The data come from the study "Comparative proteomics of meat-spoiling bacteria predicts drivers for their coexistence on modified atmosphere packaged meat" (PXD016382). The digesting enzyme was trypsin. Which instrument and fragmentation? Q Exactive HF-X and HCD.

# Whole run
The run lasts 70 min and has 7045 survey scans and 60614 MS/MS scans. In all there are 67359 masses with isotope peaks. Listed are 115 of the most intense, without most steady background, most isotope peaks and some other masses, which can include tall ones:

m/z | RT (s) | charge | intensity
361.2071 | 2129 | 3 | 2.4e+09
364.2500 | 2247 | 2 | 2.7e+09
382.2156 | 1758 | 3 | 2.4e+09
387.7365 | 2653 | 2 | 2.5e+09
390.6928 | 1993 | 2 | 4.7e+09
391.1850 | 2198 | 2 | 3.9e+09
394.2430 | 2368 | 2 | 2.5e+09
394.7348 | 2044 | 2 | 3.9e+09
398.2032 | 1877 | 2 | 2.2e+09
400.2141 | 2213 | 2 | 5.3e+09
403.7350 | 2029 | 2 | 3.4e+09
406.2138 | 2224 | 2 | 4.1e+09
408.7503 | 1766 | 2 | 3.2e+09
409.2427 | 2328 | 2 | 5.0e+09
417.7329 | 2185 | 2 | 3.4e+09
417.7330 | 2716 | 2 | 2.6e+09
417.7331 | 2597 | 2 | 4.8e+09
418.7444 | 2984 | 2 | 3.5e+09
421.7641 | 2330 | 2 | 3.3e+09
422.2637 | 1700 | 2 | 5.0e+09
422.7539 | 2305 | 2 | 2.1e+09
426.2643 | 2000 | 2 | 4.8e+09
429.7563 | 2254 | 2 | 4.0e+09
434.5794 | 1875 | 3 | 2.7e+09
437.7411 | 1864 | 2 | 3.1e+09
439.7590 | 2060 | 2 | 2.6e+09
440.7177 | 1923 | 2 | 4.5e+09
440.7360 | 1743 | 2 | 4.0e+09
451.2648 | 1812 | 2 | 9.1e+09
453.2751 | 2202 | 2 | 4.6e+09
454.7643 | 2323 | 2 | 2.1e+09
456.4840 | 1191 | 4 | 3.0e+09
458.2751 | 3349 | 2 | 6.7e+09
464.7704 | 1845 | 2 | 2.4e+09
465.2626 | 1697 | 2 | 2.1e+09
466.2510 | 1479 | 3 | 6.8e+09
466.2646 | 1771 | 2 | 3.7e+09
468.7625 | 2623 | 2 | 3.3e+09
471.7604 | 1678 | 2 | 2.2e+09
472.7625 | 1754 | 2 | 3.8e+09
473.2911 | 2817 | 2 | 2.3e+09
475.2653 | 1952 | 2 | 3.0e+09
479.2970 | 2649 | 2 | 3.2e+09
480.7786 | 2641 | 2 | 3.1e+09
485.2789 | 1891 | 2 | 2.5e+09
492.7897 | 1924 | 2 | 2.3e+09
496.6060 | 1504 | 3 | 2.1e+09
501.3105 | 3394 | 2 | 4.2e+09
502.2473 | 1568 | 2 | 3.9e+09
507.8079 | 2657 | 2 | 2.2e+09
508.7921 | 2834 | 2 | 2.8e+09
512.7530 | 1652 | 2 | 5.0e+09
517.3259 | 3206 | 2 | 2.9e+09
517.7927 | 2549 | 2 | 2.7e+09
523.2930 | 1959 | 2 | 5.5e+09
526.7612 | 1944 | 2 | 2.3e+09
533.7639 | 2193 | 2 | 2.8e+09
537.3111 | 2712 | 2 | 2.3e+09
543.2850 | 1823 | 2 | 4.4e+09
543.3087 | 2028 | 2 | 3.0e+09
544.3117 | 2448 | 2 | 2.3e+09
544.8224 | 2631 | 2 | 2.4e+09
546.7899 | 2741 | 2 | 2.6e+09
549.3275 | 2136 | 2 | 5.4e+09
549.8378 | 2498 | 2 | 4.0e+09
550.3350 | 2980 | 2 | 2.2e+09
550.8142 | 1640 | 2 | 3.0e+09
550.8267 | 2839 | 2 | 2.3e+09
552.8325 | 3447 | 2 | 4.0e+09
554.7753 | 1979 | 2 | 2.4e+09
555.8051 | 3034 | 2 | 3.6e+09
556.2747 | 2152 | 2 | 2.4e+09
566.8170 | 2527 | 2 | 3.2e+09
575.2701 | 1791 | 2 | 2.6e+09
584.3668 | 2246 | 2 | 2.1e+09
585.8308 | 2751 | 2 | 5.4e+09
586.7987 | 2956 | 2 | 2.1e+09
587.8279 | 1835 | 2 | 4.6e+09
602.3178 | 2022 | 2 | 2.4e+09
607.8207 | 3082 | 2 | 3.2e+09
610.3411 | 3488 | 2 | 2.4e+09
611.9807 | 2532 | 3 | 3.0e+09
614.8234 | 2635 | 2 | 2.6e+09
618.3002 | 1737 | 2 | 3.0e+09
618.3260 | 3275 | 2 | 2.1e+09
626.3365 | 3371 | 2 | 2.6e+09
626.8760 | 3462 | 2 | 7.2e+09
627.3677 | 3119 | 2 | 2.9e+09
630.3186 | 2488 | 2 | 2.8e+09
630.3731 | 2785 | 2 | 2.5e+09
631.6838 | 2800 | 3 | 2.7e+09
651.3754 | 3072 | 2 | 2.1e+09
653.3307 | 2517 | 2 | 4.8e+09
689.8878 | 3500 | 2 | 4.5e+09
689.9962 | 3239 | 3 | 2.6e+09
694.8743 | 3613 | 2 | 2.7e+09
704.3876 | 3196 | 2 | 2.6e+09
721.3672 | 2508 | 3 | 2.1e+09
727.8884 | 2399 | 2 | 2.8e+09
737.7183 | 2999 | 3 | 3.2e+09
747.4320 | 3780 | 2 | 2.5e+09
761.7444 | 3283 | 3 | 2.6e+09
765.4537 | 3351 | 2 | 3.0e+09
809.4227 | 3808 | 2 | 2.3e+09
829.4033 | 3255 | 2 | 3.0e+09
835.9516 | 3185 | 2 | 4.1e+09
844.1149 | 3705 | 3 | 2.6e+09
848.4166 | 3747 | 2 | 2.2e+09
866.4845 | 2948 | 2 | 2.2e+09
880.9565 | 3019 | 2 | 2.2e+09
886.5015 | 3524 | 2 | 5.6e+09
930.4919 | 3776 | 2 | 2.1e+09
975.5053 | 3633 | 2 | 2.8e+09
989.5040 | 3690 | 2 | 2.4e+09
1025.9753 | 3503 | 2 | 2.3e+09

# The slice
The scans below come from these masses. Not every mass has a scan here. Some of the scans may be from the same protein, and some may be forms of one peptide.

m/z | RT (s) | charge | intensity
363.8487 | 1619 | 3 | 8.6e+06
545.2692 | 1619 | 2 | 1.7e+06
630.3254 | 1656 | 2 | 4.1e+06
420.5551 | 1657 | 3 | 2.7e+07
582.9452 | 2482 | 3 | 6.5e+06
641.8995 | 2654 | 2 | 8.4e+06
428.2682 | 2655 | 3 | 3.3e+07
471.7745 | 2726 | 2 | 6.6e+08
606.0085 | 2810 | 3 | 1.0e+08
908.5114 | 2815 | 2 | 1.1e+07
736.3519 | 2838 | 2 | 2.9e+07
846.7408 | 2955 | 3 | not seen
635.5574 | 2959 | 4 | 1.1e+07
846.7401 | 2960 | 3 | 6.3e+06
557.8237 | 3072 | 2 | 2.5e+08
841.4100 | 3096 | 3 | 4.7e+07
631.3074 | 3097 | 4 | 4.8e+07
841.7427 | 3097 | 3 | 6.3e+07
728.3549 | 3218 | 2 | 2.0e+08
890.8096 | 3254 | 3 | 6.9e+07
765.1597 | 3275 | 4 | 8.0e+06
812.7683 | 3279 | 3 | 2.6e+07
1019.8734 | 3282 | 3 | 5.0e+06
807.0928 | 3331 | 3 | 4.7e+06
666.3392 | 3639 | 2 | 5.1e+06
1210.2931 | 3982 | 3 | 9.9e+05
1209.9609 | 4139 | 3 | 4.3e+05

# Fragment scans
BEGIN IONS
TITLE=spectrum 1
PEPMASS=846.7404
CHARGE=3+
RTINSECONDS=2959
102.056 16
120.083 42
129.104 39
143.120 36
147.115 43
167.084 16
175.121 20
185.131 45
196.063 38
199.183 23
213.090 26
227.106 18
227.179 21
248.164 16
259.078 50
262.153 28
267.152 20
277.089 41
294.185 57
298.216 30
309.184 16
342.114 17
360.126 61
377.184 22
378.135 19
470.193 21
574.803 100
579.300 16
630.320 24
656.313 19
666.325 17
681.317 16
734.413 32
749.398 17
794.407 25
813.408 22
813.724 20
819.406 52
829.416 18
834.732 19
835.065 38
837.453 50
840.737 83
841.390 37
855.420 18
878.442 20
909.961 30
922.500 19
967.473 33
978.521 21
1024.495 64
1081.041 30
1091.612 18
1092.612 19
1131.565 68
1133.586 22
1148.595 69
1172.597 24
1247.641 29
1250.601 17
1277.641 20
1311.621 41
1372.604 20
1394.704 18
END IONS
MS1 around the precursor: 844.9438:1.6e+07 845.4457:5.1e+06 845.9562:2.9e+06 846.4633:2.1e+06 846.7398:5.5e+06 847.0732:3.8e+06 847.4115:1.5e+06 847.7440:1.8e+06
Peak labels: y9++ at 574.803 | prec-H2O+++ at 840.737 | y9 at 1148.595 | y19++ at 1131.565 | y17++ at 1024.495 | b3-H2O at 360.126 | y2 at 294.185 | b2-H2O at 259.078 | y1 at 147.115 | imm(F) at 120.083 | b2 at 277.089 | y1-H2O at 129.104 | y16++ at 967.473 | y18++ at 1081.041 | y15++ at 909.961 | b2-CH4SO at 213.090 | y6 at 794.407 | y10-H2O++ at 630.320 | b12-H2O at 1372.604 | y10 at 1277.641 | b3 at 378.135 | y7 at 922.500 | internal EP at 227.106 | a1 at 102.056 | y5 at 681.317
Call: EM[+15.9949]TLNDGHTFVEPEKIEEEFK - 0.99
Source protein: Threonine--tRNA ligase (thrS, A0A9Q3T008)
Probably mixed in: IAIFNNDAVSSQAITK, charge 2, m/z 846.46; its peaks: b2 at 185.131 | y2 at 248.164 | b3 at 298.216 | y7 at 734.413 | y12 at 1247.641 | y13 at 1394.704

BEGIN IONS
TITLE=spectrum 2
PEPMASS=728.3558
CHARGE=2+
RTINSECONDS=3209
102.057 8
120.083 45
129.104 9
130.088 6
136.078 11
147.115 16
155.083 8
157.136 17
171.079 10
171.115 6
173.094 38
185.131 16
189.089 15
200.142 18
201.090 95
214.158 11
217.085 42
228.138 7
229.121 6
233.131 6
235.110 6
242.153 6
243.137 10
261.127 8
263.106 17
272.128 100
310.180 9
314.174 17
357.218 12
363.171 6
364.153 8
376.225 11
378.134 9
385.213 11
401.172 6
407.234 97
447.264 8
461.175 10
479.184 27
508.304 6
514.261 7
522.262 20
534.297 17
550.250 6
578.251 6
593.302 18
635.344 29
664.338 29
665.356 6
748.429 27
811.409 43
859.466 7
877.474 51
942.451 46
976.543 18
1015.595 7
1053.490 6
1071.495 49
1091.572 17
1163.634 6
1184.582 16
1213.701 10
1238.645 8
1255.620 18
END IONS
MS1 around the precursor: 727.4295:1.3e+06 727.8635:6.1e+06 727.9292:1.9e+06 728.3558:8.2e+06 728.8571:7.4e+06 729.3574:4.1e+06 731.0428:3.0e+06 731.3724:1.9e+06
Peak labels: b3 at 272.128 | y3 at 407.234 | b2 at 201.090 | y9 at 1071.495 | y8 at 942.451 | imm(F) at 120.083 | y7 at 811.409 | a2 at 173.094 | y6 at 664.338 | y4 at 522.262 | y11 at 1255.620 | y5 at 593.302 | internal EAL at 314.174 | internal AL-CO at 157.136 | internal AL at 185.131 | y10 at 1184.582 | y1 at 147.115 | a4 at 357.218 | imm(Y) at 136.078 | b4 at 385.213 | internal LE at 243.137 | y2 at 310.180 | y1-H2O at 129.104 | imm(E) at 102.057 | internal PY at 261.127 | b5 at 514.261 | internal PY-CO at 233.131 | y9-H2O at 1053.490 | y1-NH3 at 130.088
Call: AEALEMFAADPYK - 0.99
Source protein: Threonine--tRNA ligase (thrS, A0A9Q3T008)
Probably mixed in: TDFDVELTSAGTAK, charge 2, m/z 727.86; its peaks: b2 at 217.085 | b3 at 364.153 | y4 at 376.225 | y5 at 447.264 | b4 at 479.184 | y6 at 534.297 | b5 at 578.251 | y7 at 635.344 | y8 at 748.429 | y9 at 877.474 | y10 at 976.543 | y11 at 1091.572 | y12 at 1238.645

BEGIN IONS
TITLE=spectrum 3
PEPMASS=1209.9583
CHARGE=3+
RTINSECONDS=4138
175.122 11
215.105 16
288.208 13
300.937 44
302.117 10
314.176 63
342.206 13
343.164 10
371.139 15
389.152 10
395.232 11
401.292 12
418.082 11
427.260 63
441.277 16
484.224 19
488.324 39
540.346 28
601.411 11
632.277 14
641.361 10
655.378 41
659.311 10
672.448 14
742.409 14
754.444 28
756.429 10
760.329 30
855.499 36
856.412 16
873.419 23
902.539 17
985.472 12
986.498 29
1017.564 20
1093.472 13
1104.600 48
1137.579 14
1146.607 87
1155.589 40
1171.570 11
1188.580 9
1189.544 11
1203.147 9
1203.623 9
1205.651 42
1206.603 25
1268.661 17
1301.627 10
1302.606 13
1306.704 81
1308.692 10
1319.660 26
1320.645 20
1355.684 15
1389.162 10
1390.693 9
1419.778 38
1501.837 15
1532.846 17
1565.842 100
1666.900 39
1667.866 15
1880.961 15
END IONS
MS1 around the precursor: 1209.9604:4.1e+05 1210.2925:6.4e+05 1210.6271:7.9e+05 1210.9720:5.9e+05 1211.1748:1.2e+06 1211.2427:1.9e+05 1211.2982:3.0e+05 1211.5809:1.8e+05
Peak labels: y21++ at 1146.607 | y12 at 1306.704 | internal EAL at 314.176 | y10 at 1104.600 | y11 at 1205.651 | y4 at 488.324 | y13 at 1419.778 | y9 at 1017.564 | y8 at 902.539 | y14 at 1532.846 | y6 at 672.448 | y21-H2O++ at 1137.579 | internal PESGNF at 632.277 | y2 at 288.208 | internal DII at 342.206 | y3 at 401.292 | y5 at 601.411 | y1 at 175.122 | b6-NH3 at 659.311 | y24-NH3++ at 1308.692 | b3 at 343.164 | y22++ at 1203.147 | prec-H2O+++ at 1203.623
Call: LNDAYVGM[+15.9949]NDIIPESGNFQLITTSDTEALSLLR isolated at M+1 - 0.85; alternatively LNDAYVGMNDIIP[+15.9949]ESGNFQLITTSDTEALSLLR isolated at M+1 - 0.10; alternatively LNDAYVGM[+15.9949]N[+0.9840]DIIPESGNFQLITTSDTEALSLLR - 0.05
Source protein: Threonine--tRNA ligase (thrS, A0A9Q3T008)

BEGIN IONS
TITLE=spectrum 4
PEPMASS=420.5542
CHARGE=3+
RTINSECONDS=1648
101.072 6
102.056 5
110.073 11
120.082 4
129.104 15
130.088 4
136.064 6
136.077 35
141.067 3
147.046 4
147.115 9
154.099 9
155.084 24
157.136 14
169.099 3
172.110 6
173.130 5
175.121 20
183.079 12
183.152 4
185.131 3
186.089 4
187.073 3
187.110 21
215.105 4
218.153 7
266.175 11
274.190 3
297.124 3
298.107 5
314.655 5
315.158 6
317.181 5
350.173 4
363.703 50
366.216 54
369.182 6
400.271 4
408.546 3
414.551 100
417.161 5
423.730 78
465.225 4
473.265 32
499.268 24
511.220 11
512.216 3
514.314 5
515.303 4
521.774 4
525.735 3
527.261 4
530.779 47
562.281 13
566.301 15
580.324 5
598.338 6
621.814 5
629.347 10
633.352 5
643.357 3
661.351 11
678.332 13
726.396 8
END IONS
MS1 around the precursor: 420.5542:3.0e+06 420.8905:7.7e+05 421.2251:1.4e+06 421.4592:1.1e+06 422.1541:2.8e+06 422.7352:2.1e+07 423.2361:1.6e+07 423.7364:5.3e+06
Peak labels: prec-H2O+++ at 414.551 | y7++ at 423.730 | y6++ at 366.216 | y9++ at 530.779 | y8++ at 473.265 | internal DV-CO at 187.110 | y1 at 175.121 | y10++ at 566.301 | b2-NH3 at 183.079 | y4++ at 266.175 | b5-H2O at 511.220 | a2 at 172.110 | a1 at 101.072 | b3-NH3 at 298.107 | imm(E) at 102.056 | y4-NH3 at 514.314 | internal DV at 215.105 | y9-H2O++ at 521.774 | internal AD at 187.073 | y5-NH3 at 643.357 | b3-H2O at 297.124
Call: QADVDAEVTRR - 0.99
Source protein: Threonine--tRNA ligase (thrS, A0A9Q3T008)

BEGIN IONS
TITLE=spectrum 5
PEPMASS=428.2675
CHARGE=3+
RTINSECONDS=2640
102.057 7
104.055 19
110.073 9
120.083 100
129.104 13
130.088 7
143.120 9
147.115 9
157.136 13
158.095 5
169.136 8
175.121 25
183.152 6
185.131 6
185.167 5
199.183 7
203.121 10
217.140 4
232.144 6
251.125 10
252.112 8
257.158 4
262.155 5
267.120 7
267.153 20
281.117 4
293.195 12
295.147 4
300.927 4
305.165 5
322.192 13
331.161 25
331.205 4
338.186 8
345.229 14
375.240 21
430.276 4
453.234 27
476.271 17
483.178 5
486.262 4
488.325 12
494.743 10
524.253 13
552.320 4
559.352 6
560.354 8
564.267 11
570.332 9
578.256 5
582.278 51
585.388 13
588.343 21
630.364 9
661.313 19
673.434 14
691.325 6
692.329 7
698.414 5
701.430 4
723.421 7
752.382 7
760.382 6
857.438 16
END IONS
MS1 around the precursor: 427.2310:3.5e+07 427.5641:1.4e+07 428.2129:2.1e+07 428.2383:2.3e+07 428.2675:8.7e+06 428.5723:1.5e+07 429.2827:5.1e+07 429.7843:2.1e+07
Peak labels: y1 at 175.121 | y3 at 375.240 | y4 at 488.325 | y5++ at 293.195 | imm(E) at 102.057 | y2 at 262.155 | b6 at 698.414 | y1-NH3 at 158.095 | a2 at 185.167
Call: IVKEDLPIISR - 0.90
Source protein: Threonine--tRNA ligase (thrS, A0A9Q3T008)
Probably mixed in: KTTVTGIEMFR, charge 3, m/z 428.24; its peaks: y2 at 322.192 | b3 at 331.205 | y3 at 453.234 | y4 at 582.278 | b6 at 588.343 | b7 at 701.430 | y6 at 752.382

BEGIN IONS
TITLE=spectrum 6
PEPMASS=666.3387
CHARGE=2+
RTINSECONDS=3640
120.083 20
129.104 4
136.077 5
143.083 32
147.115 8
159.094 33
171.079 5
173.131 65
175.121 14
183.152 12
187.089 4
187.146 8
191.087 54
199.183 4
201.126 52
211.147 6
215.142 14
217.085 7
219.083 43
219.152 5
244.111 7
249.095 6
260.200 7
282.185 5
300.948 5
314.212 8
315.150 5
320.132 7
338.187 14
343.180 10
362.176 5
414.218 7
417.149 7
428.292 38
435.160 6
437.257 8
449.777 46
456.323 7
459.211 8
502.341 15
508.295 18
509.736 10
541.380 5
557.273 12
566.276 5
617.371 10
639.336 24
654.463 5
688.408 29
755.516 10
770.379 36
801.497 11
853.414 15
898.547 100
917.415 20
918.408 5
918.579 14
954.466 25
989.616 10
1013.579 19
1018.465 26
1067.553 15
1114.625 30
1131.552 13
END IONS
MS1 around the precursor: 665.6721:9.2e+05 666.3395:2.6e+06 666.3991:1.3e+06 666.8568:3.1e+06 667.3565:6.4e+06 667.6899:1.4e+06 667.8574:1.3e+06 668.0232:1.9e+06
Peak labels: a2 at 173.131 | b2 at 201.126 | y6 at 770.379 | y8 at 1018.465 | y8-CH4SO at 954.466 | y5 at 639.336 | y7 at 917.415 | y4 at 508.295 | y7-CH4SO at 853.414 | y9-CH4SO at 1067.553 | y2 at 338.187 | y1 at 175.121 | y9 at 1131.552 | y9-H2O++ at 557.273 | y8++ at 509.736 | b3 at 314.212 | y7++ at 459.211 | y3 at 437.257 | imm(Y) at 136.077 | internal LTM[+15.9949] at 362.176 | y9++ at 566.276
Call: SILTM[+15.9949]MMAVYR - 0.99
Source protein: Threonine--tRNA ligase (thrS, A0A9Q3T008)

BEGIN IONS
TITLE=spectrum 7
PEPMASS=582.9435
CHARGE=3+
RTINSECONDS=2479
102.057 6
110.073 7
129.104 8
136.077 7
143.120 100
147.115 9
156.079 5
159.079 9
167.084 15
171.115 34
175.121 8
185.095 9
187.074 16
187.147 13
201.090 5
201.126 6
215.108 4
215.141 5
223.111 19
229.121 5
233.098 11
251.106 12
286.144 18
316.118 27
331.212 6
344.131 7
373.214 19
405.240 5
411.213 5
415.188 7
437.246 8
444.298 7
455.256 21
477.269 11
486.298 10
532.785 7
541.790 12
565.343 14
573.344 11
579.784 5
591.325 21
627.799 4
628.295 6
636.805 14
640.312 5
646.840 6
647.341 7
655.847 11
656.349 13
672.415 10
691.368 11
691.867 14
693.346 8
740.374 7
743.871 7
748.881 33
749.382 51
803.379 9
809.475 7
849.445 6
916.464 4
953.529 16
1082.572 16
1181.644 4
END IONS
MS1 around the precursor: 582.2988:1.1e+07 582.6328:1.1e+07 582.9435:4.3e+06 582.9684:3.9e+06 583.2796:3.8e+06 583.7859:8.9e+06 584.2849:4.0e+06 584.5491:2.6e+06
Peak labels: y3 at 373.214 | y11++ at 636.805 | a2 at 233.098 | y1 at 147.115 | y12++ at 693.346 | y1-H2O at 129.104 | y13++ at 743.871 | imm(H) at 110.073 | b3-H2O at 344.131 | y7 at 849.445 | y11-NH3++ at 628.295 | a1 at 102.057 | y10++ at 579.784 | y11-H2O++ at 627.799
Call: EMTLNDGHTFVEPEK - 0.90
Source protein: Threonine--tRNA ligase (thrS, A0A9Q3T008)

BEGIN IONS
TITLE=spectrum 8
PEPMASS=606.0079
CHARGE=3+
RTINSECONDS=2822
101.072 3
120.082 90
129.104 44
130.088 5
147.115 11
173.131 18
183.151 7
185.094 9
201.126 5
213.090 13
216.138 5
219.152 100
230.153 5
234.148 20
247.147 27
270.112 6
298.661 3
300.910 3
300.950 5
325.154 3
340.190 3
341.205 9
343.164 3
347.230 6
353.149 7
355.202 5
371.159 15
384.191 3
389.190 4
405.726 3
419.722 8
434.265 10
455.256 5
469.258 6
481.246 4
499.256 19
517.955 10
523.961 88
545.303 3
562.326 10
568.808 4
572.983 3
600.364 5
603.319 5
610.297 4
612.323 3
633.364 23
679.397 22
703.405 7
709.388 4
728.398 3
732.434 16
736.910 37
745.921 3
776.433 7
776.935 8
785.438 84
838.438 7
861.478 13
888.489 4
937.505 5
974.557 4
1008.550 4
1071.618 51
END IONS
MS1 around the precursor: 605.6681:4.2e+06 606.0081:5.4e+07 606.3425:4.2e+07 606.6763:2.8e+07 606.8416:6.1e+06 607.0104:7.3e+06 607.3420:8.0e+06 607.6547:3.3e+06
Peak labels: a2 at 219.152 | imm(F) at 120.082 | y15+++ at 523.961 | y15++ at 785.438 | y10 at 1071.618 | y1-H2O at 129.104 | y14++ at 736.910 | b2 at 247.147 | y6 at 633.364 | y13++ at 679.397 | y2 at 234.148 | internal PDGTK at 499.256 | internal SI-CO at 173.131 | y7 at 732.434 | internal PDGT at 371.159 | y8 at 861.478 | internal PD at 213.090 | y1 at 147.115 | y5 at 562.326 | y4 at 434.265 | internal PD-CO at 185.094 | y15-H2O++ isotope at 776.935 | y15-H2O++ at 776.433 | internal PDG at 270.112 | y3 at 347.230 | y11++ at 600.364 | internal SI at 201.126 | y1-NH3 at 130.088 | y2-H2O at 216.138 | internal TK at 230.153 | y9 at 974.557 | y16+++ at 572.983 | internal PIE at 340.190 | imm(Q) at 101.072 | y5-NH3 at 545.303 | y14-NH3++ at 728.398
Call: VFPDGTKPIEVAQSISK - 0.99
Source protein: Threonine--tRNA ligase (thrS, A0A9Q3T008)

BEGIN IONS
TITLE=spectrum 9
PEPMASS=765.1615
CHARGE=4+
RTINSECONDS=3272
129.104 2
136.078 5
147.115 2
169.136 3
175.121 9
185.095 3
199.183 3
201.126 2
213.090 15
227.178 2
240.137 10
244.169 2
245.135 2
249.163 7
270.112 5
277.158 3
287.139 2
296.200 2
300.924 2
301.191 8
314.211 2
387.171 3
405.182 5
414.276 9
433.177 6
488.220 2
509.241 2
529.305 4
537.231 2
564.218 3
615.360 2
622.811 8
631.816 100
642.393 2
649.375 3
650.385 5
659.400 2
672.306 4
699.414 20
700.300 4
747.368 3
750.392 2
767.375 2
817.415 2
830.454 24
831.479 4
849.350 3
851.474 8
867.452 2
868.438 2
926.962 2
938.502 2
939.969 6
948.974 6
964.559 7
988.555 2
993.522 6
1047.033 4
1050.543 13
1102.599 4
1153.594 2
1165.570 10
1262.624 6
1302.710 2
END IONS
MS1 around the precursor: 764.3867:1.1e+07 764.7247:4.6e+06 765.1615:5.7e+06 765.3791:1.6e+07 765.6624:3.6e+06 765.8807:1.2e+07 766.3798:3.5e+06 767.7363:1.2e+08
Peak labels: y7 at 851.474 | a2 at 249.163 | y8 at 964.559 | b16-H2O++ at 939.969 | b16++ at 948.974 | imm(Y) at 136.078 | b18++ at 1047.033 | b2 at 277.158 | y1 at 147.115 | y1-H2O at 129.104 | b13++ at 767.375
Call: YITDKELANGYQHVYTPVLSNLNLYK isolated at M+1 - 0.90
Source protein: Threonine--tRNA ligase (thrS, A0A9Q3T008)

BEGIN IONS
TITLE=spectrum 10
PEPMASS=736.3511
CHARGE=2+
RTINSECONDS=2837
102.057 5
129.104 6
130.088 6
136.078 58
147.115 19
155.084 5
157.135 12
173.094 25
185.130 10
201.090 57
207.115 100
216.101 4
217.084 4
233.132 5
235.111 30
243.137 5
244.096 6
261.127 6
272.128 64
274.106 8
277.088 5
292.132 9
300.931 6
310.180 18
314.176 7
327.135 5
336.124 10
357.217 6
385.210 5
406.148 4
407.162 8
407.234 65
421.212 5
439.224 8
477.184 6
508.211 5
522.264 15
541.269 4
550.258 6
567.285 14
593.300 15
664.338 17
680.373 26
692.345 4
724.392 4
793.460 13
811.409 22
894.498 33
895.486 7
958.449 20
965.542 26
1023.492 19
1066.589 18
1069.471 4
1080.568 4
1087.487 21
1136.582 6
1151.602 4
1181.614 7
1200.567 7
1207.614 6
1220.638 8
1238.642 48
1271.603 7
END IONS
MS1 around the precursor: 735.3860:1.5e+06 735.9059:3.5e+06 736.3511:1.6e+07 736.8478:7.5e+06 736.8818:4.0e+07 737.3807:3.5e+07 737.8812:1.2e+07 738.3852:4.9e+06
Relative to scan 2, the neutral mass is about 15.99 Da heavier. The peaks in common include that scan's b4, y1, y2, y3, y4, y5, y6 and y7. Moved by the same mass: that scan's y8 to 958.449, y9 to 1087.487, y10 to 1200.567, y11 to 1271.603.
Peak labels: y3 at 407.234 | b3 at 272.128 | imm(Y) at 136.078 | b2 at 201.090 | a2 at 173.094 | y7 at 811.409 | y9 at 1087.487 | y8 at 958.449 | y9-CH4SO at 1023.492 | y1 at 147.115 | y2 at 310.180 | y6 at 664.338 | y4 at 522.264 | y5 at 593.300 | internal AL-CO at 157.135 | internal AL at 185.130 | internal EAL at 314.176 | y10 at 1200.567 | y11 at 1271.603 | y10-CH4SO at 1136.582 | internal PY at 261.127 | a4 at 357.217 | y1-NH3 at 130.088 | y1-H2O at 129.104 | y11-CH4SO at 1207.614 | b4 at 385.210 | imm(E) at 102.057 | internal PY-CO at 233.132 | internal EM[+15.9949] at 277.088 | internal LE at 243.137 | y9-H2O at 1069.471
Call: AEALEM[+15.9949]FAADPYK - 0.99
Source protein: Threonine--tRNA ligase (thrS, A0A9Q3T008)

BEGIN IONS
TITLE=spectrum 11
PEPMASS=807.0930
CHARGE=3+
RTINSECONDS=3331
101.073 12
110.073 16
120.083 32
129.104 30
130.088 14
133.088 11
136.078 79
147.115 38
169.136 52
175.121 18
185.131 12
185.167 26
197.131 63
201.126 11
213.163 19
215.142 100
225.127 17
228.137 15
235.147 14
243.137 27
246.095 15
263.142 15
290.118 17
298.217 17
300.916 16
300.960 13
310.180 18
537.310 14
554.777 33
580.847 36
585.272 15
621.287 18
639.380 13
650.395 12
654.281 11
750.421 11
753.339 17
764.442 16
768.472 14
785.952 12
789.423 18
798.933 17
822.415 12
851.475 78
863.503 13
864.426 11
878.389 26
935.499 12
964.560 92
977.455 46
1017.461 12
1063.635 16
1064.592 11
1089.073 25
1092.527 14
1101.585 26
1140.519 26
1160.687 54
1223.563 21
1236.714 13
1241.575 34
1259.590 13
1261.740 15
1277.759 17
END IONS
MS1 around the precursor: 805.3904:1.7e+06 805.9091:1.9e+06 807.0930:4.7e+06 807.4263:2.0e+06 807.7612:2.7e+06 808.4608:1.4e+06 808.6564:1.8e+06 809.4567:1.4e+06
Peak labels: a2 at 215.142 | y8 at 964.560 | imm(Y) at 136.078 | y7 at 851.475 | internal PV at 197.131 | y10 at 1160.687 | internal PV-CO at 169.136 | b9-H2O at 977.455 | y1 at 147.115 | y10++ at 580.847 | b11-H2O at 1241.575 | y1-H2O at 129.104 | b2 at 243.137 | b10-H2O at 1140.519 | internal VL-CO at 185.167 | b8-H2O at 878.389 | y19++ at 1089.073 | internal VL at 213.163 | y2 at 310.180 | b11-H2O++ at 621.287 | b2-H2O at 225.127 | y9 at 1063.635 | imm(H) at 110.073 | y6 at 764.442 | internal VY at 263.142 | internal NL at 228.137 | y11 at 1261.740 | internal VY-CO at 235.147 | y4 at 537.310 | y1-NH3 at 130.088 | b11 at 1259.590 | internal LA at 185.131 | imm(Q) at 101.073 | y5 at 650.395 | internal LS at 201.126
Call: ELAN[-17.0265]GYQHVYTPVLSNLNLYK - 0.50; alternatively ELANGYQ[-17.0265]HVYTPVLSNLNLYK - 0.20
Source protein: Threonine--tRNA ligase (thrS, A0A9Q3T008), if the peptide is right

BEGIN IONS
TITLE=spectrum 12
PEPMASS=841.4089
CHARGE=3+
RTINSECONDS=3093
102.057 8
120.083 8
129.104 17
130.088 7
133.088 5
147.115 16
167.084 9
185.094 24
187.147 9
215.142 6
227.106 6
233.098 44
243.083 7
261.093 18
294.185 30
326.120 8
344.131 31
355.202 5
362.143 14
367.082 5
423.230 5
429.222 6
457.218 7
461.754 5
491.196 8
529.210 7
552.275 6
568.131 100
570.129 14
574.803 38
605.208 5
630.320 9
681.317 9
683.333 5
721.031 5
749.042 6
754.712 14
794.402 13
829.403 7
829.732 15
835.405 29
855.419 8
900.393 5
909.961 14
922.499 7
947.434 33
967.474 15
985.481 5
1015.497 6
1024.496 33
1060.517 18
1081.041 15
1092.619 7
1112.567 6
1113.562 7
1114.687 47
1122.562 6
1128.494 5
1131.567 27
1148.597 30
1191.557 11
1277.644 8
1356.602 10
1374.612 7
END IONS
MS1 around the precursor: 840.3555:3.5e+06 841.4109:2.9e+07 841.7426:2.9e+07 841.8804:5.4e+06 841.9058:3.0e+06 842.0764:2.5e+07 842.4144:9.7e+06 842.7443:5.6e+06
Against scan 1, this peptide measures about 15.99 Da lighter. Shared peaks include that scan's y9, y9++, y10, y15++, y16++, y17++, y18++ and y19++. Shifted by that mass: scan 1's b2 to 261.093, b3 to 362.143.
Peak labels: a2 at 233.098 | y9++ at 574.803 | y17++ at 1024.496 | b3-H2O at 344.131 | y2 at 294.185 | y9 at 1148.597 | prec-H2O+++ at 835.405 | y19++ at 1131.567 | b2 at 261.093 | y1-H2O at 129.104 | y1 at 147.115 | y18++ at 1081.041 | y16++ at 967.474 | y19+++ at 754.712 | b3 at 362.143 | y15++ at 909.961 | y6 at 794.402 | b12-H2O at 1356.602 | internal TL-CO at 187.147 | y10-H2O++ at 630.320 | y5 at 681.317 | imm(F) at 120.083 | y10 at 1277.644 | a1 at 102.057 | y1-NH3 at 130.088 | y7 at 922.499 | b2-H2O at 243.083 | b12 at 1374.612 | b4-H2O at 457.218 | internal TL at 215.142 | y17-H2O++ at 1015.497 | internal EP at 227.106 | y19-H2O++ at 1122.562 | y4 at 552.275 | b10-H2O at 1128.494 | internal PEK at 355.202 | y3 at 423.230 | y7++ at 461.754 | y18+++ at 721.031
Call: EMTLNDGHTFVEPEKIEEEFK - 0.99
Source protein: Threonine--tRNA ligase (thrS, A0A9Q3T008)

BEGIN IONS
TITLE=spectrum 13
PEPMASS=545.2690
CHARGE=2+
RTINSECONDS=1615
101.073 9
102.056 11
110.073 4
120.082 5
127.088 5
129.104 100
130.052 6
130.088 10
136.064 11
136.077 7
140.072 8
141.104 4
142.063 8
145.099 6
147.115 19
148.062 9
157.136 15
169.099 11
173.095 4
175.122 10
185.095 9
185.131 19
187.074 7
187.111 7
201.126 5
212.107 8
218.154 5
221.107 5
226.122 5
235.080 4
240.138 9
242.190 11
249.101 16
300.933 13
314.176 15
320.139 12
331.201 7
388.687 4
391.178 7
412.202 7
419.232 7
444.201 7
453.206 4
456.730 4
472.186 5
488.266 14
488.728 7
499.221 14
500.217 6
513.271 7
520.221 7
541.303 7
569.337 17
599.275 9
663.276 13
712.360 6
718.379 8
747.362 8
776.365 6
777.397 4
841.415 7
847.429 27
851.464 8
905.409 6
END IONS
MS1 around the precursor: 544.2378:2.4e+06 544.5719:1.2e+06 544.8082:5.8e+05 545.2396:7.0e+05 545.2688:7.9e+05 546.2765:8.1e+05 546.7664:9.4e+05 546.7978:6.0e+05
Peak labels: b2 at 185.131 | b3 at 314.176 | a2 at 157.136 | y5 at 663.276 | imm(E) at 102.056 | y1 at 175.122 | y7-CH4SO at 841.415 | y7-H2O++ at 444.201 | y8++ at 488.728 | prec-CH4SO++ at 513.271 | y6 at 776.365 | y7 at 905.409 | y7++ at 453.206 | imm(H) at 110.073 | y6++ at 388.687 | y8-CH4SO++ at 456.730
Call: IAELGM[+15.9949]M[+15.9949]HR - 0.99
Source protein: Threonine--tRNA ligase (thrS, A0A9Q3T008)

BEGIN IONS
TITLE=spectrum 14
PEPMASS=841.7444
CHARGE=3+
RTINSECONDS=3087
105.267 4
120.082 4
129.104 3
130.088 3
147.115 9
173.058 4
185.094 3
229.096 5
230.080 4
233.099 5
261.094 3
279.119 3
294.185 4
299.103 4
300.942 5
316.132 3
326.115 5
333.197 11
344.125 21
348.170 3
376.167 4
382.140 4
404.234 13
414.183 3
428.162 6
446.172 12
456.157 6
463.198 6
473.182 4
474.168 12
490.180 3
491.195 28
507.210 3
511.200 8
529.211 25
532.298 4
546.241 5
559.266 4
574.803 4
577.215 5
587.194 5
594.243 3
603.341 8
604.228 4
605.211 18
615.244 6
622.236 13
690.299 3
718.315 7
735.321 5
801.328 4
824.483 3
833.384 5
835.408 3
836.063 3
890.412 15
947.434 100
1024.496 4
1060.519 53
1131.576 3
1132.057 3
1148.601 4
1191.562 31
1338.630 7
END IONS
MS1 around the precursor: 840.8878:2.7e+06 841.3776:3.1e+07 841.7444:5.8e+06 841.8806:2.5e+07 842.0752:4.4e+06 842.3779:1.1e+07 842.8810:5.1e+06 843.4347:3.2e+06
Peak labels: y1 at 147.115 | a2 at 233.099 | y9++ at 574.803 | imm(F) at 120.082 | y17++ at 1024.496 | y2 at 294.185 | y9 at 1148.601 | y1-H2O at 129.104 | y1-NH3 at 130.088 | y9-NH3 at 1131.576 | prec-H2O+++ at 835.408 | b2 at 261.094
Call: EMTLNDGHTFVEPEKIEEEFK isolated at M+1 - 0.80
Source protein: Threonine--tRNA ligase (thrS, A0A9Q3T008), if the peptide is right

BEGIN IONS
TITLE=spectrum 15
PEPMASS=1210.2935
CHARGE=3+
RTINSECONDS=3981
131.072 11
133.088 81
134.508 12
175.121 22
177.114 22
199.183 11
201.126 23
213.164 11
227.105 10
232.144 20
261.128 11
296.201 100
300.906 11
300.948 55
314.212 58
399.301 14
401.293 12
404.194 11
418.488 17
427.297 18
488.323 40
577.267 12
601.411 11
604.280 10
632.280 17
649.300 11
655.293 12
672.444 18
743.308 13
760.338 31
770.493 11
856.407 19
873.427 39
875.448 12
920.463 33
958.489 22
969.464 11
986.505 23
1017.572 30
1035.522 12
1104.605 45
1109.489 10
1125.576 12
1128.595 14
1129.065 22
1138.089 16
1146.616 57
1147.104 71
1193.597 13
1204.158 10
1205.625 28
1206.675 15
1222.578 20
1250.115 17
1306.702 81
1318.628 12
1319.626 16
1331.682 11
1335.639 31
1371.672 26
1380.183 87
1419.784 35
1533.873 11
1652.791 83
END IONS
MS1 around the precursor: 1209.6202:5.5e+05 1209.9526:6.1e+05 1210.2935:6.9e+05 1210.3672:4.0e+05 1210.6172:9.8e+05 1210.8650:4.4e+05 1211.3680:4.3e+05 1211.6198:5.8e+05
Peak labels: internal LSL-H2O at 296.201 | y12 at 1306.702 | internal LSL at 314.212 | y21++ at 1146.616 | y10 at 1104.605 | y4 at 488.323 | y13 at 1419.784 | b12 at 1335.639 | y9 at 1017.572 | y1 at 175.121 | internal LSLL at 427.297 | y6 at 672.444 | b12-NH3 isotope at 1319.626 | y21-NH3++ at 1138.089 | b5 at 577.267 | b12-NH3 at 1318.628 | y3 at 401.293 | y5 at 601.411
Call: LNDAYVGM[+15.9949]NDIIPESGNFQLITTSDTEALSLLR isolated at M+2 - 0.80; alternatively LNDAYVGM[+15.9949]NDIIPESGN[+0.9840]FQLITTSDTEALSLLR isolated at M+1 - 0.10
Source protein: Threonine--tRNA ligase (thrS, A0A9Q3T008)

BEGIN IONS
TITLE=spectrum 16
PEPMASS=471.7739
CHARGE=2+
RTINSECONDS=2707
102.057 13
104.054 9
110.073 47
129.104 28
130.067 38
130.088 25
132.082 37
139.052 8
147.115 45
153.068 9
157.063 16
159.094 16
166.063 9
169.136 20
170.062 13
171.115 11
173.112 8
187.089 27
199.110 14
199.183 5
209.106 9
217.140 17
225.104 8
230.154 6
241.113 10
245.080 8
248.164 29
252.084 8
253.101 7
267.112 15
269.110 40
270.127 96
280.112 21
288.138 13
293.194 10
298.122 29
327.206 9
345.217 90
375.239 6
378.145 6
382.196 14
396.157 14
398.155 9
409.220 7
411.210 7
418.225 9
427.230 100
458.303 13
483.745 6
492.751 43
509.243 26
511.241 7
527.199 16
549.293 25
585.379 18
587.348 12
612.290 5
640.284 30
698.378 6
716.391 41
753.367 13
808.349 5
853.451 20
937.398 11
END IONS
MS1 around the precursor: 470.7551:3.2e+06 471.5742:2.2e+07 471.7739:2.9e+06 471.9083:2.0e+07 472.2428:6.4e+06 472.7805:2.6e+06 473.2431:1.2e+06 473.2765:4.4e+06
Peak labels: y5 at 585.379 | a1 at 102.057 | y5++ at 293.194 | b2 at 245.080 | y3 at 375.239
Call: EDLPIISR - 0.80
Source protein: Threonine--tRNA ligase (thrS, A0A9Q3T008), if the peptide is right

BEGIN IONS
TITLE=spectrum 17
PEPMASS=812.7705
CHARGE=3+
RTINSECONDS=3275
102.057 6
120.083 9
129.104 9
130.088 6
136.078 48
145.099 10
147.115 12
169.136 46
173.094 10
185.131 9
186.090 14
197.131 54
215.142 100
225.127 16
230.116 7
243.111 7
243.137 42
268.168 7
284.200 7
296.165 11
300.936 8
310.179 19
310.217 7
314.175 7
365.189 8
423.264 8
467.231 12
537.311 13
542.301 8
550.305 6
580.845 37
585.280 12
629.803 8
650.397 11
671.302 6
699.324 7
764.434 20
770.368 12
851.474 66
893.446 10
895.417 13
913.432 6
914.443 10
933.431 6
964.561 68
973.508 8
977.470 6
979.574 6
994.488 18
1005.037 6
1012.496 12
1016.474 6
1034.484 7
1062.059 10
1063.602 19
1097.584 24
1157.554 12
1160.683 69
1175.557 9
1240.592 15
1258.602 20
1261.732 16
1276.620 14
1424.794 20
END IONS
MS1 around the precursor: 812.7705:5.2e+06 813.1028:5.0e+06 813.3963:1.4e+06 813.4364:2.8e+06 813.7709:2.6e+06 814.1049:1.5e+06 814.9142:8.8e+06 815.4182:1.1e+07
Peak labels: a2 at 215.142 | y10 at 1160.683 | y8 at 964.561 | y7 at 851.474 | internal PV at 197.131 | imm(Y) at 136.078 | internal PV-CO at 169.136 | b2 at 243.137 | y10++ at 580.845 | y19++ at 1097.584 | y12 at 1424.794 | b11-H2O at 1258.602 | y6 at 764.434 | y2 at 310.179 | b9-H2O at 994.488 | y11 at 1261.732 | b2-H2O at 225.127 | internal AN at 186.090 | b11 at 1276.620 | y4 at 537.311 | b8-H2O at 895.417 | y1 at 147.115 | b5-H2O at 467.231 | b10-H2O at 1157.554 | b9 at 1012.496 | b3-H2O at 296.165 | y5 at 650.397 | y18++ at 1062.059 | y1-H2O at 129.104 | internal LA at 185.131 | b10 at 1175.557 | y3 at 423.264 | b11-H2O++ at 629.803 | internal PVL at 310.217 | internal ANG at 243.111 | b3 at 314.175 | a1 at 102.057 | y1-NH3 at 130.088 | b8 at 913.432 | y17++ at 1005.037
Call: ELANGYQHVYTPVLSNLNLYK - 0.99
Source protein: Threonine--tRNA ligase (thrS, A0A9Q3T008)

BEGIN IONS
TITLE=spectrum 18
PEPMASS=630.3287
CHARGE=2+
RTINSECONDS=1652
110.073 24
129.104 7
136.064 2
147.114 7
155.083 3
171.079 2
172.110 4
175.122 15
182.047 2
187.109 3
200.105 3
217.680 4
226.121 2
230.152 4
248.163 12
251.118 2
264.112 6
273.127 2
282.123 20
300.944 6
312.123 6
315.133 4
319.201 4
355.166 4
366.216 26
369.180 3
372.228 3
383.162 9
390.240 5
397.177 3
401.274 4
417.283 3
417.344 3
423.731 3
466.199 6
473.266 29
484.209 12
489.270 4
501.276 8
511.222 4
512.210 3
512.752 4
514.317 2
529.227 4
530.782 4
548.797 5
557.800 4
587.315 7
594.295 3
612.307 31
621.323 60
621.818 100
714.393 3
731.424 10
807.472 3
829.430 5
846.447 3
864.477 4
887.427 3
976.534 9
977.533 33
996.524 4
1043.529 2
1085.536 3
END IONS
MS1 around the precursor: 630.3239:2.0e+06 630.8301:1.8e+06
Same neutral mass as scan 4, in a different charge state and at about the same time. The peaks in common include scan 4's y1, y6++, y7++, y8++ and y9++.
Peak labels: prec-NH3++ at 621.818 | prec-H2O++ at 621.323 | y8++ at 473.266 | y6++ at 366.216 | y1 at 175.122 | y6 at 731.424 | y7-NH3 at 829.430 | y9++ at 530.782 | a2 at 172.110 | b5-H2O at 511.222 | b3 at 315.133 | b5 at 529.227 | b10 at 1085.536 | b2 at 200.105 | y6-NH3 at 714.393 | y7++ at 423.731 | y7 at 846.447 | b4-NH3 at 397.177 | b5-NH3 at 512.210 | y9-NH3 at 1043.529 | y4-NH3 at 514.317
Call: QADVDAEVTRR - 0.98
Source protein: Threonine--tRNA ligase (thrS, A0A9Q3T008)

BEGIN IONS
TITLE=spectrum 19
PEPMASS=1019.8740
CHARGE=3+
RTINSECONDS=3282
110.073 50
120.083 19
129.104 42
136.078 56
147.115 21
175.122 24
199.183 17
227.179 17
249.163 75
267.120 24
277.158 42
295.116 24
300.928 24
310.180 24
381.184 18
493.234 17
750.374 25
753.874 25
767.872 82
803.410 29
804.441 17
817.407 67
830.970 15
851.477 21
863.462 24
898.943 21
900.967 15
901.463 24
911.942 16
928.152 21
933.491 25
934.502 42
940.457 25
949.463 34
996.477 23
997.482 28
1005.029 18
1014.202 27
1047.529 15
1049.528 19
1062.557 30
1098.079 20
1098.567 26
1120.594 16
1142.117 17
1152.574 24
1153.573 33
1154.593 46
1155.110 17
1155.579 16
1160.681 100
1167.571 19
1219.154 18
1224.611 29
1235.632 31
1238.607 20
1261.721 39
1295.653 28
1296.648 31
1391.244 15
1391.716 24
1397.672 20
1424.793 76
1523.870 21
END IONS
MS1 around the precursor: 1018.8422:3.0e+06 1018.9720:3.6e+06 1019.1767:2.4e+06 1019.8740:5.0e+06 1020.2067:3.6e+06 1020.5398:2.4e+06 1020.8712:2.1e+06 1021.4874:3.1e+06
Compared with scan 17, this peptide measures about 621.31 Da heavier. Shared peaks include that scan's y1, y2, y7, y10, y11, y12 and y17++.
Peak labels: y10 at 1160.681 | b13++ at 767.872 | y12 at 1424.793 | a2 at 249.163 | b14++ at 817.407 | imm(Y) at 136.078 | imm(H) at 110.073 | b2 at 277.158 | y1-H2O at 129.104 | b8 at 934.502 | y11 at 1261.721 | b16++ at 949.463 | y18++ at 1062.557 | prec-NH3+++ at 1014.202 | b16-H2O++ at 940.457 | b6 at 750.374 | b7 at 863.462 | y2 at 310.180 | b15++ at 898.943 | y7 at 851.477 | y1 at 147.115 | y13 at 1523.870 | y19++ at 1098.079 | b12 at 1397.672 | b9 at 1049.528 | y17++ at 1005.029 | y21++ at 1219.154 | b4 at 493.234 | y14++ at 830.970 | b18++ at 1047.529 | y24++ at 1391.244
Call: YITDKELAN[+0.9840]GYQHVYTPVLSNLNLYK - 0.99
Source protein: Threonine--tRNA ligase (thrS, A0A9Q3T008)

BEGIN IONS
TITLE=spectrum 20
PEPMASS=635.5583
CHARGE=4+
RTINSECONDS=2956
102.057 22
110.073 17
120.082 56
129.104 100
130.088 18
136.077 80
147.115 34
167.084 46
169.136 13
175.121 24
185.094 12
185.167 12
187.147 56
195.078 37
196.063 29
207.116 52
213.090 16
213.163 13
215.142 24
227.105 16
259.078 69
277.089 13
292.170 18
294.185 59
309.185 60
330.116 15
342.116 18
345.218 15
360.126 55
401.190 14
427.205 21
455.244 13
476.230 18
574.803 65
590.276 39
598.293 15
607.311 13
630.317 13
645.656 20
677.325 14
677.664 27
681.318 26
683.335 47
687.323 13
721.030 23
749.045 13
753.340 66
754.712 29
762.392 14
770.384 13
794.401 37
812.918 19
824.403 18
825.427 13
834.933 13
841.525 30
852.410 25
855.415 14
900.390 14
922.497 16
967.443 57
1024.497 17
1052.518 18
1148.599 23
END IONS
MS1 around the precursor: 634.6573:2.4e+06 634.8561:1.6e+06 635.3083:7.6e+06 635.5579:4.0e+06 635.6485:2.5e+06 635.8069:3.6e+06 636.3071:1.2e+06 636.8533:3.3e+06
Peak labels: y1-H2O at 129.104 | b2-H2O at 259.078 | y9++ at 574.803 | y2 at 294.185 | imm(F) at 120.082 | b3-H2O at 360.126 | y17+++ at 683.335 | y6 at 794.401 | y1 at 147.115 | y19+++ at 754.712 | y5 at 681.318 | y9 at 1148.599 | y18+++ at 721.030 | a1 at 102.057 | y13++ at 812.918 | y1-NH3 at 130.088 | y17++ at 1024.497 | imm(H) at 110.073 | y7 at 922.497 | b2-CH4SO at 213.090 | y12++ at 762.392 | b2 at 277.089 | y10-H2O++ at 630.317
Call: EM[+15.9949]TLNDGHTFVEPEKIEEEFK isolated at M+1 - 0.99
Source protein: Threonine--tRNA ligase (thrS, A0A9Q3T008)

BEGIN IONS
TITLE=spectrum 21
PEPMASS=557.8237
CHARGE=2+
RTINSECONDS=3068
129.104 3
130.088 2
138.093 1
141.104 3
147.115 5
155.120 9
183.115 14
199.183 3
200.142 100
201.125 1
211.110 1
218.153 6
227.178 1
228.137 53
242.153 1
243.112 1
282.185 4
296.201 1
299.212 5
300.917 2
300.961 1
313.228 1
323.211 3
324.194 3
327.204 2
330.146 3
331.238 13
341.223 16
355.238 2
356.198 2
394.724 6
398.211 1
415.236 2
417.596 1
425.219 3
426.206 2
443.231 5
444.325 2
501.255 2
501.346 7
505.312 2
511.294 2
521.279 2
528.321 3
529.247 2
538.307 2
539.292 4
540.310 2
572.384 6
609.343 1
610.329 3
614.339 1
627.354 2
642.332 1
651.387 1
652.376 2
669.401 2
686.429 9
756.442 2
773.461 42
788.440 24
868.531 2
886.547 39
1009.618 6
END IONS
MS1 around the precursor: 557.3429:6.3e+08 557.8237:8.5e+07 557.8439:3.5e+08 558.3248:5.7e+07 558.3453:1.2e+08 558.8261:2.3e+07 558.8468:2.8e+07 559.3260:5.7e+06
Peak labels: a3 at 200.142 | b3 at 228.137 | y7 at 788.440 | y7++ at 394.724 | a4 at 299.212 | y1 at 147.115 | y1-H2O at 129.104 | internal PSTGW at 529.247 | b4 at 327.204 | y1-NH3 at 130.088 | b6 at 511.294 | internal PSTGWI at 642.332
Call: GGLVPSTGWIK - 0.90
Source protein: Threonine--tRNA ligase (thrS, A0A9Q3T008)
Probably mixed in: NLLSNAGILAK, charge 2, m/z 557.34; its peaks: y2 at 218.153 | y3 at 331.238 | b3 at 341.223 | y4 at 444.325 | y5 at 501.346 | y6 at 572.384 | y7 at 686.429 | y8 at 773.461 | y9 at 886.547

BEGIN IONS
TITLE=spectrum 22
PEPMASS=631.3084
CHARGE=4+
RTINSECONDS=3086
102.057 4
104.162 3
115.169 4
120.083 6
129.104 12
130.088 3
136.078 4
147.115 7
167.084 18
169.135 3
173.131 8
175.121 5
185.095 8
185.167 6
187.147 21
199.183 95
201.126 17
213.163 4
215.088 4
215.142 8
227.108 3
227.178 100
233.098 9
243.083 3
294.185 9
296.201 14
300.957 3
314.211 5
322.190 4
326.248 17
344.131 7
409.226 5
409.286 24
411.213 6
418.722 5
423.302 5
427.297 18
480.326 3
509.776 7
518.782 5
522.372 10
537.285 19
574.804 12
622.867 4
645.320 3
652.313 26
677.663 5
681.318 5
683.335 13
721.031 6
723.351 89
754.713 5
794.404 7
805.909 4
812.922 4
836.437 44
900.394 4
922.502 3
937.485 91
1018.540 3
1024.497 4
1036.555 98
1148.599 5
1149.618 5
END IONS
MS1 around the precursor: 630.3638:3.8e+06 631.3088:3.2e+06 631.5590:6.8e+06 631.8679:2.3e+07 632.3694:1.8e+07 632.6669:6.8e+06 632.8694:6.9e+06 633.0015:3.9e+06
The same neutral mass as scan 12, at another charge and at about the same time. Recurring here: scan 12's y5, y6, y7, y9, y9++, y17++, y18+++ and y19+++.
Peak labels: y17+++ at 683.335 | y9++ at 574.804 | y1-H2O at 129.104 | y2 at 294.185 | a2 at 233.098 | b3-H2O at 344.131 | y6 at 794.404 | y1 at 147.115 | imm(F) at 120.083 | y18+++ at 721.031 | y5 at 681.318 | y9 at 1148.599 | y19+++ at 754.713 | a1 at 102.057 | y13++ at 812.922 | y17++ at 1024.497 | y7 at 922.502 | y1-NH3 at 130.088 | y16+++ at 645.320 | b2-H2O at 243.083
Call: EMTLNDGHTFVEPEKIEEEFK - 0.90
Source protein: Threonine--tRNA ligase (thrS, A0A9Q3T008)
Probably mixed in: LIVTIADQSFR, charge 2, m/z 631.87; its peaks: y1 at 175.121 | b2 at 227.178 | y2 at 322.190 | b3 at 326.248 | y3 at 409.226 | b4 at 427.297 | y4 at 537.285 | y5 at 652.313 | y6 at 723.351 | y7 at 836.437 | y8 at 937.485 | y9 at 1036.555

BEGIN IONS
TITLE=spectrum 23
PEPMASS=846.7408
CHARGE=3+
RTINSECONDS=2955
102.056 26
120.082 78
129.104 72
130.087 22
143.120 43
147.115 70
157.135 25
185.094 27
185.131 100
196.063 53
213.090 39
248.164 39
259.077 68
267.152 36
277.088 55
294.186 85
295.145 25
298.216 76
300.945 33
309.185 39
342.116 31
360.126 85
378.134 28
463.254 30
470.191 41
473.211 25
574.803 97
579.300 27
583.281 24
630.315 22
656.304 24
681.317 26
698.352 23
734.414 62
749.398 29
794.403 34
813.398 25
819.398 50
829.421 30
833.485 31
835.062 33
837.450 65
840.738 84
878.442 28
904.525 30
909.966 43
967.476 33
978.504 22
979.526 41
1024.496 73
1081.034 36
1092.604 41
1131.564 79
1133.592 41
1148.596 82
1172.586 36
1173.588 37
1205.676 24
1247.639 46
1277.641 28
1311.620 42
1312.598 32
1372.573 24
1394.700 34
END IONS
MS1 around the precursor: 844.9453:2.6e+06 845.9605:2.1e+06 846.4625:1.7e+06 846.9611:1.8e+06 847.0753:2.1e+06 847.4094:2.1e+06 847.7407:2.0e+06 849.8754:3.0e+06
Same precursor as scan 1 and at about the same time. The peaks in common include that scan's y9, y9++, y10, y15++, y16++, y17++, y18++ and y19++.
Peak labels: y9++ at 574.803 | b3-H2O at 360.126 | y2 at 294.186 | prec-H2O+++ at 840.738 | y9 at 1148.596 | y19++ at 1131.564 | imm(F) at 120.082 | y17++ at 1024.496 | y1-H2O at 129.104 | y1 at 147.115 | b2-H2O at 259.077 | b2 at 277.088 | y15++ at 909.966 | b2-CH4SO at 213.090 | y18++ at 1081.034 | y6 at 794.403 | y16++ at 967.476 | b3 at 378.134 | y10 at 1277.641 | a1 at 102.056 | y5 at 681.317 | b4-H2O at 473.211 | y10-H2O++ at 630.315 | y1-NH3 at 130.087
Call: EM[+15.9949]TLNDGHTFVEPEKIEEEFK - 0.99
Source protein: Threonine--tRNA ligase (thrS, A0A9Q3T008)
Probably mixed in: IAIFNNDAVSSQAITK, charge 2, m/z 846.46; its peaks: b2 at 185.131 | y2 at 248.164 | b3 at 298.216 | y7 at 734.414 | y8 at 833.485 | y9 at 904.525 | y11 at 1133.592 | y12 at 1247.639 | y13 at 1394.700

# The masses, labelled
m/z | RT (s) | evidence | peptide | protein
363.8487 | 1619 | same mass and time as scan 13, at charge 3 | IAELGM[+15.9949]M[+15.9949]HR | thrS
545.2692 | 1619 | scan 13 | IAELGM[+15.9949]M[+15.9949]HR | thrS
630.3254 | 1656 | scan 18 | QADVDAEVTRR | thrS
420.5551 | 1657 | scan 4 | QADVDAEVTRR | thrS
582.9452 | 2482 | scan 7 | EMTLNDGHTFVEPEK | thrS
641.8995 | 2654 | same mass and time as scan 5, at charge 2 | IVKEDLPIISR | thrS
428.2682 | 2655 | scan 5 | IVKEDLPIISR | thrS
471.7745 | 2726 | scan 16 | EDLPIISR (uncertain) | thrS, if the peptide is right
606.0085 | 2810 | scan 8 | VFPDGTKPIEVAQSISK | thrS
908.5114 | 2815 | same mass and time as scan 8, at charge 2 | VFPDGTKPIEVAQSISK | thrS
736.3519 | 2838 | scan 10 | AEALEM[+15.9949]FAADPYK | thrS
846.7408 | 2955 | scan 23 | EM[+15.9949]TLNDGHTFVEPEKIEEEFK | thrS
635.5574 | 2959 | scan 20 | EM[+15.9949]TLNDGHTFVEPEKIEEEFK isolated at M+1 | thrS
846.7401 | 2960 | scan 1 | EM[+15.9949]TLNDGHTFVEPEKIEEEFK | thrS
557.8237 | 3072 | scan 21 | GGLVPSTGWIK | thrS
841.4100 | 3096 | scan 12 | EMTLNDGHTFVEPEKIEEEFK | thrS
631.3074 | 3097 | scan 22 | EMTLNDGHTFVEPEKIEEEFK | thrS
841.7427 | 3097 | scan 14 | EMTLNDGHTFVEPEKIEEEFK isolated at M+1 (uncertain) | thrS, if the peptide is right
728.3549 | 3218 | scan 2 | AEALEMFAADPYK | thrS
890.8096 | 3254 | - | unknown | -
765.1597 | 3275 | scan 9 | YITDKELANGYQHVYTPVLSNLNLYK isolated at M+1 | thrS
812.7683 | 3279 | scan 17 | ELANGYQHVYTPVLSNLNLYK | thrS
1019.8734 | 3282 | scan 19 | YITDKELAN[+0.9840]GYQHVYTPVLSNLNLYK | thrS
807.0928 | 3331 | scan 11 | ELAN[-17.0265]GYQHVYTPVLSNLNLYK (uncertain) | thrS, if the peptide is right
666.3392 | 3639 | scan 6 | SILTM[+15.9949]MMAVYR | thrS
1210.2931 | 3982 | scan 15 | LNDAYVGM[+15.9949]NDIIPESGNFQLITTSDTEALSLLR isolated at M+2 (uncertain) | thrS
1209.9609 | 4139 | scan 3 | LNDAYVGM[+15.9949]NDIIPESGNFQLITTSDTEALSLLR isolated at M+1 (modification uncertain) | thrS

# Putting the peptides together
- Scans 1, 2, 3, 4, 5, 6, 7, 8, 9, 10, 12, 13, 15, 17, 18, 19, 20, 21, 22 and 23: 12 peptides of Threonine--tRNA ligase (thrS, A0A9Q3T008). These scans cover residues 15-31, 42-74, 133-143, 148-160, 187-197, 229-239, 284-309, 361-369 and 384-415 of its 655 residues. Scans 11, 14 and 16 may belong here too.